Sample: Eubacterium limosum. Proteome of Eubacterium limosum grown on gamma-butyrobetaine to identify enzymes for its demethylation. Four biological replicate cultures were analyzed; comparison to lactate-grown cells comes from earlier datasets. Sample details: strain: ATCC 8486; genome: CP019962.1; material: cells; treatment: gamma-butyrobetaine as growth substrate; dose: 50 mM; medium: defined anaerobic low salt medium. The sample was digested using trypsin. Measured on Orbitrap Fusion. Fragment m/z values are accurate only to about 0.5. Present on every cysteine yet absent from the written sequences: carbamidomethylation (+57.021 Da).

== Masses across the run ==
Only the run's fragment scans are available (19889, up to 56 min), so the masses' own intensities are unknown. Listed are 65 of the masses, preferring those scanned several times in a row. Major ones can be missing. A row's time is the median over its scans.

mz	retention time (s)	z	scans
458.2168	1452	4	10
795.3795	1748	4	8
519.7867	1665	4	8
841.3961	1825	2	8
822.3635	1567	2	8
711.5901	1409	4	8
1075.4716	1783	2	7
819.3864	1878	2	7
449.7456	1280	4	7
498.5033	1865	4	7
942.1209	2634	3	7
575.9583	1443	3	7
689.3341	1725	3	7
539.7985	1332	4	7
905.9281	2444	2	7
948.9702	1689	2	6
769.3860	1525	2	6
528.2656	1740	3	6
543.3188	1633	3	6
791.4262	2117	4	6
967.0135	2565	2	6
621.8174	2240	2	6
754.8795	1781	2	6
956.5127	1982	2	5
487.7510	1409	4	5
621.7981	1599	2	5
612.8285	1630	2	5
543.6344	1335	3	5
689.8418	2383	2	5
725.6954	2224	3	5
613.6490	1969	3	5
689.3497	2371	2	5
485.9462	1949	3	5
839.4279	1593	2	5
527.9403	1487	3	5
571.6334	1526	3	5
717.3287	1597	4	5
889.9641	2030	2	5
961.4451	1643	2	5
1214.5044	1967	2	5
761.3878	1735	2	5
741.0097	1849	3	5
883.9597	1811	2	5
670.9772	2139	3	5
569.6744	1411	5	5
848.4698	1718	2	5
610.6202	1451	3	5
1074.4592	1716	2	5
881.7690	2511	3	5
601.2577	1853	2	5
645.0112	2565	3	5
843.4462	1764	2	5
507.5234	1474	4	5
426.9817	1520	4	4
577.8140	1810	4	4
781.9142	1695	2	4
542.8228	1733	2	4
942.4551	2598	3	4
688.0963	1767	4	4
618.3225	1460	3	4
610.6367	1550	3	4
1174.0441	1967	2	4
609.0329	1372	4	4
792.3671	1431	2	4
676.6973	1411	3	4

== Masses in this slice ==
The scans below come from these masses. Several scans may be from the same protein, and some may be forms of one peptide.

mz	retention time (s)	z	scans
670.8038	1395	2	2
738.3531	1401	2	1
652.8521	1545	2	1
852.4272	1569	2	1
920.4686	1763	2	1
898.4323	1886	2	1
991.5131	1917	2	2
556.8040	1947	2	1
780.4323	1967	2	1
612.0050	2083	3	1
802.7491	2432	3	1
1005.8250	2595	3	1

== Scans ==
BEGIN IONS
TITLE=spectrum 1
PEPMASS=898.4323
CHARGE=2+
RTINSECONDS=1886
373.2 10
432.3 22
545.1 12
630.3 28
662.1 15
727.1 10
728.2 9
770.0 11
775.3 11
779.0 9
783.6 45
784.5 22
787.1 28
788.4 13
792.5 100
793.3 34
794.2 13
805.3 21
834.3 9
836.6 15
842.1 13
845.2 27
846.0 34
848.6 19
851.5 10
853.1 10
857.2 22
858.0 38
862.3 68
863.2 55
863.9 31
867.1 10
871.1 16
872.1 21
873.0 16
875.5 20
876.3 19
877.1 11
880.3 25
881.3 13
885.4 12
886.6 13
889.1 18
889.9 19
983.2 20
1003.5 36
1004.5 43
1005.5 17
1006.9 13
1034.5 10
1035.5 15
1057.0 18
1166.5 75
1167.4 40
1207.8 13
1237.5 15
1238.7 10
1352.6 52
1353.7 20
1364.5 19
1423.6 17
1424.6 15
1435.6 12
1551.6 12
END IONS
Candidates, best first:
  IVCAN[Deamidated]AYTDELIADAR - 98%
Source protein: Flavodoxin family protein (B2M23_14270, A0AAC9QYE1)
What each peak is: 432.3 -> y4, 545.1 -> y5, 1003.5 -> y9, 1166.5 -> y10, 1237.5 -> y11, 1352.6 -> y12, 1423.6 -> y13, 792.5 -> y14++, 842.1 -> y15++, 373.2 -> b3, 630.3 -> b6, 1364.5 -> b12, 1435.6 -> b13, 885.4 -> y8-NH3, 775.3 -> b7-H2O, 1167.4 -> y10 iso1, 1238.7 -> y11 iso1, 1353.7 -> y12 iso1, 1424.6 -> y13 iso1

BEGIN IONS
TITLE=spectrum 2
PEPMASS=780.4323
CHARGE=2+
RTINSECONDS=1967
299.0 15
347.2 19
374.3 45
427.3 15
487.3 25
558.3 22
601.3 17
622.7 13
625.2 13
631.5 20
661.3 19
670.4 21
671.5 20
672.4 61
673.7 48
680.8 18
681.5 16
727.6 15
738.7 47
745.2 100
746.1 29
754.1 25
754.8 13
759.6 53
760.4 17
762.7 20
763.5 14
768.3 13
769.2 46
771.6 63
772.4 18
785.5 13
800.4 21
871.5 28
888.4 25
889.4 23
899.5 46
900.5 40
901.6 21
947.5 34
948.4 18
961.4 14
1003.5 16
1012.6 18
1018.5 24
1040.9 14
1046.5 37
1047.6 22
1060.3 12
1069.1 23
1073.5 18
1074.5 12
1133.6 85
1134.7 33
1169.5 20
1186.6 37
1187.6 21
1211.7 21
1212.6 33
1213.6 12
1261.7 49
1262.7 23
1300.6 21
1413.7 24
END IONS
Candidates, best first:
  GAAVQSFNLNALNIK - 99%
Source protein: Flavodoxin family protein (B2M23_14270, A0AAC9QYE1)
What each peak is: 374.3 -> y3, 487.3 -> y4, 558.3 -> y5, 672.4 -> y6, 785.5 -> y7, 899.5 -> y8, 1046.5 -> y9, 1133.6 -> y10, 1261.7 -> y11, 631.5 -> y11++, 680.8 -> y12++, 299.0 -> b4, 427.3 -> b5, 661.3 -> b7, 888.4 -> b9, 1073.5 -> b11, 1186.6 -> b12, 1300.6 -> b13, 1413.7 -> b14, 871.5 -> b9-NH3, 1169.5 -> b12-NH3, 771.6 -> prec-H2O++, 1047.6 -> y9 iso1, 1074.5 -> b11 iso1, 1134.7 -> y10 iso1, 1187.6 -> b12 iso1, 1262.7 -> y11 iso1

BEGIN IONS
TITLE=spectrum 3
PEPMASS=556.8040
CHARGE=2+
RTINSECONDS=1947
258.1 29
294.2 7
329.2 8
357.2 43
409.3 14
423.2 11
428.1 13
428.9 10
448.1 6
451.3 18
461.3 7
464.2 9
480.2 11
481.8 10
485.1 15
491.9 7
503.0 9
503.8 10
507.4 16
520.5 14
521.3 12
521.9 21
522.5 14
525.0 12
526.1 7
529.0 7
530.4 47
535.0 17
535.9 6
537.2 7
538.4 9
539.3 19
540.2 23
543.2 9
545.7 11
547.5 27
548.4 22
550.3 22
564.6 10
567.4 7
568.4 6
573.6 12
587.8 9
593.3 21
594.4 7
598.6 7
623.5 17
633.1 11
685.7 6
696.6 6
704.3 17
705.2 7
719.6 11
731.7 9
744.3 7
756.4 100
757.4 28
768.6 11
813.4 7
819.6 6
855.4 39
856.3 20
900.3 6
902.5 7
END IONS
Candidates, best first:
  SGLVYLADFK - 99%
Source protein: Type I restriction enzyme endonuclease subunit (B2M23_14885, A0AAC9QW72)
What each peak is: 294.2 -> y2, 409.3 -> y3, 480.2 -> y4, 593.3 -> y5, 756.4 -> y6, 855.4 -> y7, 258.1 -> b3, 357.2 -> b4, 704.3 -> b7, 329.2 -> a4, 594.4 -> y5 iso1, 705.2 -> b7 iso1, 757.4 -> y6 iso1, 856.3 -> y7 iso1

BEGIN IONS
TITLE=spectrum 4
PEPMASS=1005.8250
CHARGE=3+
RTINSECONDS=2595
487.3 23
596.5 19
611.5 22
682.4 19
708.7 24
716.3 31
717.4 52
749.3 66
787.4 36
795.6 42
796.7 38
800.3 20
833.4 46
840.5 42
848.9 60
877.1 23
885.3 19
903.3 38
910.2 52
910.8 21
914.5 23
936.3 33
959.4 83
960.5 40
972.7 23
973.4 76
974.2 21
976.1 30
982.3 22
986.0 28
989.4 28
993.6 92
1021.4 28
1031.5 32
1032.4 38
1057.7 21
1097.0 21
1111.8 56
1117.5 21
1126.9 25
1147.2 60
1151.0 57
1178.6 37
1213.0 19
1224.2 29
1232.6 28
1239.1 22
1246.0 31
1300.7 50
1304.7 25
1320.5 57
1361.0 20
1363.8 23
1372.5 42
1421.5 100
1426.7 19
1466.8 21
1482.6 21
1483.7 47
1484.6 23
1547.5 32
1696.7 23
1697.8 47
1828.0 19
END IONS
Candidates, best first:
  SALPELLADAEQLMTLSDSAGDADNAQLR - 90%
Source protein: Peptidase S8/S53 domain-containing protein (B2M23_03620, A0AAC9QRR9)
What each peak is: 487.3 -> y4, 716.3 -> y6, 787.4 -> y7, 959.4 -> y9, 1117.5 -> y11, 1232.6 -> y12, 1372.5 -> y26++, 611.5 -> b6, 795.6 -> b8, 1482.6 -> b14, 1696.7 -> b16, 848.9 -> b16++, 993.6 -> b19++, 1057.7 -> b21++, 1151.0 -> b23++, 1300.7 -> b26++, 1421.5 -> b28++, 885.3 -> y8-NH3, 1363.8 -> y26-H2O++, 960.5 -> y9 iso1

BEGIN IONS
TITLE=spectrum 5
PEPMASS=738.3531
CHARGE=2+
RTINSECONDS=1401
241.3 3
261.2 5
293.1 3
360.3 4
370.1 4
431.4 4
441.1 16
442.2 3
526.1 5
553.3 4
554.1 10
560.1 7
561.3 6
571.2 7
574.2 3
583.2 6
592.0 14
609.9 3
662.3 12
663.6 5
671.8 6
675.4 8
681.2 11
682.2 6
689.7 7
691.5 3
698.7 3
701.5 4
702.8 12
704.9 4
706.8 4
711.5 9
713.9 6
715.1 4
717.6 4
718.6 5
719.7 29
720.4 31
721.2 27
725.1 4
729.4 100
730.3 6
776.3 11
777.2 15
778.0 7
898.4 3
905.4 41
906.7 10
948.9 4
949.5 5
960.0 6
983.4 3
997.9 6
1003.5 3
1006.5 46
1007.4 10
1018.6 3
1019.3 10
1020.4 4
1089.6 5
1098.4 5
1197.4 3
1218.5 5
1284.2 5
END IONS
Candidates, best first:
  QEEAIQDTSEAVR - 99%
Source protein: Carbohydrate-binding domain-containing protein (B2M23_18470, A0AAC9QXG8)
What each peak is: 662.3 -> y6, 777.2 -> y7, 905.4 -> y8, 1018.6 -> y9, 1089.6 -> y10, 1218.5 -> y11, 609.9 -> y11++, 571.2 -> b5, 370.1 -> b3-NH3, 441.1 -> b4-NH3, 553.3 -> b5-H2O, 554.1 -> b5-NH3, 681.2 -> b6-H2O, 898.4 -> b8-NH3, 729.4 -> prec-H2O++, 442.2 -> b4-NH3 iso1

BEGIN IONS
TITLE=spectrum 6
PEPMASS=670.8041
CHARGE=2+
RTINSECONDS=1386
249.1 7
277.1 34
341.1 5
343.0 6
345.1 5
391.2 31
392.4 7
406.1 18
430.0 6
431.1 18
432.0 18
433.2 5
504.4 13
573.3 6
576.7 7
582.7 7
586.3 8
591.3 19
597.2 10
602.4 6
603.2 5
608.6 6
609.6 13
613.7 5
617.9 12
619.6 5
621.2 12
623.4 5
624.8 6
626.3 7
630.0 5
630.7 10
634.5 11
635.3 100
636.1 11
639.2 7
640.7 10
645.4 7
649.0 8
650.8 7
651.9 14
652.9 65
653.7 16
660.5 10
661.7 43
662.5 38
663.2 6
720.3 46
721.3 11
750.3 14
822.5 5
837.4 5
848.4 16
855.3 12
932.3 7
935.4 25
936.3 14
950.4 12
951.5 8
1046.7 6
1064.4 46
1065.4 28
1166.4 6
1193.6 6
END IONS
Candidates, best first:
  FEESQESLSER - 99%
Source protein: Type I restriction enzyme endonuclease subunit (B2M23_14885, A0AAC9QW72)
What each peak is: 391.2 -> y3, 504.4 -> y4, 591.3 -> y5, 720.3 -> y6, 848.4 -> y7, 935.4 -> y8, 1064.4 -> y9, 1193.6 -> y10, 597.2 -> y10++, 277.1 -> b2, 406.1 -> b3, 621.2 -> b5, 750.3 -> b6, 837.4 -> b7, 950.4 -> b8, 1166.4 -> b10, 573.3 -> y5-H2O, 249.1 -> a2, 661.7 -> prec-H2O++, 392.4 -> y3 iso1, 721.3 -> y6 iso1, 936.3 -> y8 iso1, 951.5 -> b8 iso1, 1065.4 -> y9 iso1

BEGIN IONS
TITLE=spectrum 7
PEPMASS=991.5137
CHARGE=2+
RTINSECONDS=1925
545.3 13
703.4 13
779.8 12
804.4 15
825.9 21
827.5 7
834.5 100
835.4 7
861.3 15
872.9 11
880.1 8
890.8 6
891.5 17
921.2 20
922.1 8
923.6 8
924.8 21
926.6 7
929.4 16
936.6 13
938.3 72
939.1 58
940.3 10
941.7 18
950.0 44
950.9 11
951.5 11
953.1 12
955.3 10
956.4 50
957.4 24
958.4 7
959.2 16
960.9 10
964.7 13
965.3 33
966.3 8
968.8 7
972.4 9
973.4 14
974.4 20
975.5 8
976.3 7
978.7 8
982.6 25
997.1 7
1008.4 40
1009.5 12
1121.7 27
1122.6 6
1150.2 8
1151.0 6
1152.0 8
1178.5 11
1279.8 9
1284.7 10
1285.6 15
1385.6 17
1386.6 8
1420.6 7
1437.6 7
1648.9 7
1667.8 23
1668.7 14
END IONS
Candidates, best first:
  NSLPNATYIGFTGTPISTK - 99%
Source protein: Type I restriction enzyme endonuclease subunit (B2M23_14885, A0AAC9QW72)
What each peak is: 545.3 -> y5, 703.4 -> y7, 804.4 -> y8, 951.5 -> y9, 1008.4 -> y10, 1121.7 -> y11, 1284.7 -> y12, 1385.6 -> y13, 1667.8 -> y16, 834.5 -> y16++, 890.8 -> y17++, 861.3 -> b8, 974.4 -> b9, 1178.5 -> b11, 1437.6 -> b14, 956.4 -> b9-H2O, 1420.6 -> b14-NH3, 982.6 -> prec-H2O++, 975.5 -> b9 iso1, 1009.5 -> y10 iso1, 1122.6 -> y11 iso1, 1386.6 -> y13 iso1, 1668.7 -> y16 iso1

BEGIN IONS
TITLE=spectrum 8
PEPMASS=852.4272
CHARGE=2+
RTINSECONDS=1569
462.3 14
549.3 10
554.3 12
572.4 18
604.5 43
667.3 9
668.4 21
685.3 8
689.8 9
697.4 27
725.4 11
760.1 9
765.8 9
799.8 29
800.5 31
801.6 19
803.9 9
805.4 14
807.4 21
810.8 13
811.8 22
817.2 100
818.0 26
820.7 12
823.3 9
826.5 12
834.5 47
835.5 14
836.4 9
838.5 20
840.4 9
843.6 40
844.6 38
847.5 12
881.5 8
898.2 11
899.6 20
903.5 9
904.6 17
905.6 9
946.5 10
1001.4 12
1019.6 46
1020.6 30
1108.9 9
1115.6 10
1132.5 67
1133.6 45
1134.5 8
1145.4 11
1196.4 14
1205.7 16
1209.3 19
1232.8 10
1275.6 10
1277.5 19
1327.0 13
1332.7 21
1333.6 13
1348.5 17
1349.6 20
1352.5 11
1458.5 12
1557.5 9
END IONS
Candidates, best first:
  NAGETVIDVQQSTDVK - 99%
Source protein: Carbohydrate-binding domain-containing protein (B2M23_18470, A0AAC9QXG8)
What each peak is: 462.3 -> y4, 549.3 -> y5, 805.4 -> y7, 904.6 -> y8, 1019.6 -> y9, 1332.7 -> y12, 760.1 -> y14++, 572.4 -> b6, 800.5 -> b8, 899.6 -> b9, 1115.6 -> y10-NH3, 554.3 -> b6-H2O, 668.4 -> b7-NH3, 881.5 -> b9-H2O, 843.6 -> prec-H2O++, 801.6 -> b8 iso1, 905.6 -> y8 iso1, 1020.6 -> y9 iso1, 1333.6 -> y12 iso1

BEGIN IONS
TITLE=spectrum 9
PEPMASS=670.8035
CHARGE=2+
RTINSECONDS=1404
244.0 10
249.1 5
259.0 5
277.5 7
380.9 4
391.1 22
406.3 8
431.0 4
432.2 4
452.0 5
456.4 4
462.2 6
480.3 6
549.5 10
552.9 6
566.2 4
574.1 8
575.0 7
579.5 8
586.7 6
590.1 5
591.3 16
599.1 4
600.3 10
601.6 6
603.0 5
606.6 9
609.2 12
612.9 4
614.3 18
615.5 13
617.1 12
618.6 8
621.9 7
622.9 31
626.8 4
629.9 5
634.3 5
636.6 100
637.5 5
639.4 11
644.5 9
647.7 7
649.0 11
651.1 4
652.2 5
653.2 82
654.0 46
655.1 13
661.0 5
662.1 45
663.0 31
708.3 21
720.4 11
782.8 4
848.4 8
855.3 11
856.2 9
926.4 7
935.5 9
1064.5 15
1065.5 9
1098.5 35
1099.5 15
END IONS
Same precursor as scan 6 and at about the same time. Recurring here: that scan's b3, y3, y5, y6, y7, y8 and y9.
Candidates, best first:
  FEESQESLSER - 90%
Source protein: Type I restriction enzyme endonuclease subunit (B2M23_14885, A0AAC9QW72)
What each peak is: 391.1 -> y3, 591.3 -> y5, 720.4 -> y6, 848.4 -> y7, 935.5 -> y8, 1064.5 -> y9, 406.3 -> b3, 259.0 -> b2-H2O, 249.1 -> a2, 662.1 -> prec-H2O++, 1065.5 -> y9 iso1

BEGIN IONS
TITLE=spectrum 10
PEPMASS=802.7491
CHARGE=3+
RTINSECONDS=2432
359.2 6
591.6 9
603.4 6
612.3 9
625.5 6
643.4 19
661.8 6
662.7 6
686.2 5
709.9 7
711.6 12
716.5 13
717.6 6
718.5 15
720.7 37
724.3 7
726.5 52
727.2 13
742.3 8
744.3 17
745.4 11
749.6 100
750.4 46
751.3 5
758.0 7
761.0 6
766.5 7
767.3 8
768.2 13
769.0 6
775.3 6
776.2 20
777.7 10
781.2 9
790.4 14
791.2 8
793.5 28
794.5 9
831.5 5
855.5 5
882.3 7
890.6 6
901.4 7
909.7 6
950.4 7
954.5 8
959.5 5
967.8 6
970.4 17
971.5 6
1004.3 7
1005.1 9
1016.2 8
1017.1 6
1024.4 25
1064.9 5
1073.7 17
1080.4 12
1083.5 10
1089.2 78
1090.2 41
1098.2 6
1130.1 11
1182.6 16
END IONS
Candidates, best first:
  DIPTTDVDILVCDGFTGNIVLK via the M+1 peak - 90%
Source protein: Phosphate acyltransferase (plsX, A0ABT5UUI9)
What each peak is: 359.2 -> y3, 643.4 -> y6, 744.3 -> y7, 612.3 -> y11++, 661.8 -> y12++, 718.5 -> y13++, 1089.2 -> y20++, 742.3 -> b7, 970.4 -> b9, 1083.5 -> b10, 1182.6 -> b11, 758.0 -> b14++, 831.5 -> b15++, 1024.4 -> b19++, 1073.7 -> b20++, 1130.1 -> b21++, 726.5 -> y7-H2O, 724.3 -> b7-H2O, 720.7 -> b13-H2O++, 971.5 -> b9 iso1

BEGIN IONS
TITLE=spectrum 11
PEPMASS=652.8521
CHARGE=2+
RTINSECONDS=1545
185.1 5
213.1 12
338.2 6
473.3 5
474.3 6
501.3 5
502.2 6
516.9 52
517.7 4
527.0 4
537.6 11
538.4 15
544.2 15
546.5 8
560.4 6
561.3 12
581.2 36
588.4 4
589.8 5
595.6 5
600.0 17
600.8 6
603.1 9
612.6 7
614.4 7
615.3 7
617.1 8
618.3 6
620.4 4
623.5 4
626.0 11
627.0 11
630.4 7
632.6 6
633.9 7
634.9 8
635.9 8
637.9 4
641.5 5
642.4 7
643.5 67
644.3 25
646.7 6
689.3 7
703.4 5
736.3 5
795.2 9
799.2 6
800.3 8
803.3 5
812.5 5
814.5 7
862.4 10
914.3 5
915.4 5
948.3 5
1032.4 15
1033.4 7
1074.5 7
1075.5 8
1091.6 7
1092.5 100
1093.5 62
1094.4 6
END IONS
Candidates, best first:
  VIDDTTVTIAEK - 90%
Source protein: Large ribosomal subunit protein bL9 (rplI, A0AAC9QS73) (or a close relative)
What each peak is: 561.3 -> y5, 862.4 -> y8, 1092.5 -> y10, 213.1 -> b2, 544.2 -> b5, 642.4 -> y6-H2O, 1074.5 -> y10-H2O, 1075.5 -> y10-NH3, 185.1 -> a2, 643.5 -> prec-H2O++, 1093.5 -> y10 iso1

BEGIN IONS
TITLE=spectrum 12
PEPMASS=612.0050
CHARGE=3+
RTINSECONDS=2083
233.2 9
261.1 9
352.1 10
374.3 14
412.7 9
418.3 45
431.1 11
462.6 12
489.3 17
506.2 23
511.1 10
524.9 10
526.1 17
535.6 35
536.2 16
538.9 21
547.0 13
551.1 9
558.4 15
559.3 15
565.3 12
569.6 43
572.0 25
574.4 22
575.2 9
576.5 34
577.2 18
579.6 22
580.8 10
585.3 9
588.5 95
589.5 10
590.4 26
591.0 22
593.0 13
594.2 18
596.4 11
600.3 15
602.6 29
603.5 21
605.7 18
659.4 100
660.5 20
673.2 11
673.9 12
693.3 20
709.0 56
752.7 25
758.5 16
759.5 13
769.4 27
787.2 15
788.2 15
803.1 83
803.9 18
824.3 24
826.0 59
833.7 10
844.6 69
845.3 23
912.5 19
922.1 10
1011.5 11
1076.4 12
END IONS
Candidates, best first:
  DKEGGLVVDYVGIASALK - 99%
Source protein: Type I restriction enzyme endonuclease subunit (B2M23_14885, A0AAC9QW72)
What each peak is: 418.3 -> y4, 489.3 -> y5, 602.6 -> y6, 659.4 -> y7, 758.5 -> y8, 600.3 -> b6, 1076.4 -> b10, 538.9 -> b10++, 588.5 -> b11++, 709.0 -> b14++, 752.7 -> b15++, 844.6 -> b17++, 585.3 -> y6-NH3, 660.5 -> y7 iso1

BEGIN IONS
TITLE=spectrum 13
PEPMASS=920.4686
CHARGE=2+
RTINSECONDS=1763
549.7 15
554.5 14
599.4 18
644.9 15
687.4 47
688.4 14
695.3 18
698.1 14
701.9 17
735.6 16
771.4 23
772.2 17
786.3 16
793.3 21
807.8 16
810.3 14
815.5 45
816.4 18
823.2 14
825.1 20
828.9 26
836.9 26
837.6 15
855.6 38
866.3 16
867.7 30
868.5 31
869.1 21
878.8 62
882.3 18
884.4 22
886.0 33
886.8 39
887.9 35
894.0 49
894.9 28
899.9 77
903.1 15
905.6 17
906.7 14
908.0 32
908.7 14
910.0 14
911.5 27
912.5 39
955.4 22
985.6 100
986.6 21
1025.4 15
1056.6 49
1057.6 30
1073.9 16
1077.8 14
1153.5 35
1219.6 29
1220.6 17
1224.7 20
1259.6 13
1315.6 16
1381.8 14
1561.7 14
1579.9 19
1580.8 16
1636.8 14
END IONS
Candidates, best first:
  LASADYYAGLQAQNLGGK - 99%
Source protein: Carbohydrate-binding domain-containing protein (B2M23_18470, A0AAC9QXG8)
What each peak is: 687.4 -> y7, 815.5 -> y8, 985.6 -> y10, 1056.6 -> y11, 1219.6 -> y12, 912.5 -> b9, 1025.4 -> b10, 1153.5 -> b11, 1224.7 -> b12, 1579.9 -> b15, 1636.8 -> b16, 884.4 -> a9, 911.5 -> prec-H2O++, 688.4 -> y7 iso1, 816.4 -> y8 iso1, 986.6 -> y10 iso1, 1057.6 -> y11 iso1, 1220.6 -> y12 iso1, 1580.8 -> b15 iso1

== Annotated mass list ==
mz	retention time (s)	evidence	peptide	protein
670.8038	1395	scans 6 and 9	FEESQESLSER	Type I restriction enzyme endonuclease subunit (A0AAC9QW72)
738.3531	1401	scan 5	QEEAIQDTSEAVR	Carbohydrate-binding domain-containing protein (A0AAC9QXG8)
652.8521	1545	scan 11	VIDDTTVTIAEK	rplI (or a close relative)
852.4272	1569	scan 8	NAGETVIDVQQSTDVK	Carbohydrate-binding domain-containing protein (A0AAC9QXG8)
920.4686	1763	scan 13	LASADYYAGLQAQNLGGK	Carbohydrate-binding domain-containing protein (A0AAC9QXG8)
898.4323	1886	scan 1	IVCAN[Deamidated]AYTDELIADAR	Flavodoxin family protein (A0AAC9QYE1)
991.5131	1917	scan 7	NSLPNATYIGFTGTPISTK	Type I restriction enzyme endonuclease subunit (A0AAC9QW72)
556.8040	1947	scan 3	SGLVYLADFK	Type I restriction enzyme endonuclease subunit (A0AAC9QW72)
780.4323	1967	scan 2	GAAVQSFNLNALNIK	Flavodoxin family protein (A0AAC9QYE1)
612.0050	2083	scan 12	DKEGGLVVDYVGIASALK	Type I restriction enzyme endonuclease subunit (A0AAC9QW72)
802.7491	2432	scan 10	DIPTTDVDILVCDGFTGNIVLK via the M+1 peak	plsX
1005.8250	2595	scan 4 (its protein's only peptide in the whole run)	SALPELLADAEQLMTLSDSAGDADNAQLR	Peptidase S8/S53 domain-containing protein (A0AAC9QRR9) (rests on one peptide)

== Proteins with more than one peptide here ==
- Scans 1 and 2: 2 peptides of Flavodoxin family protein (B2M23_14270, A0AAC9QYE1). These scans cover residues 31-45 and 160-175 of its 183 residues.
- Scans 3, 6, 7, 9 and 12: 4 peptides of Type I restriction enzyme endonuclease subunit (B2M23_14885, A0AAC9QW72). These scans cover residues 102-111, 370-380, 418-436 and 654-671 of its 1045 residues.
- Scans 5, 8 and 13: 3 peptides of Carbohydrate-binding domain-containing protein (B2M23_18470, A0AAC9QXG8). These scans cover residues 137-154, 279-294 and 311-323 of its 364 residues.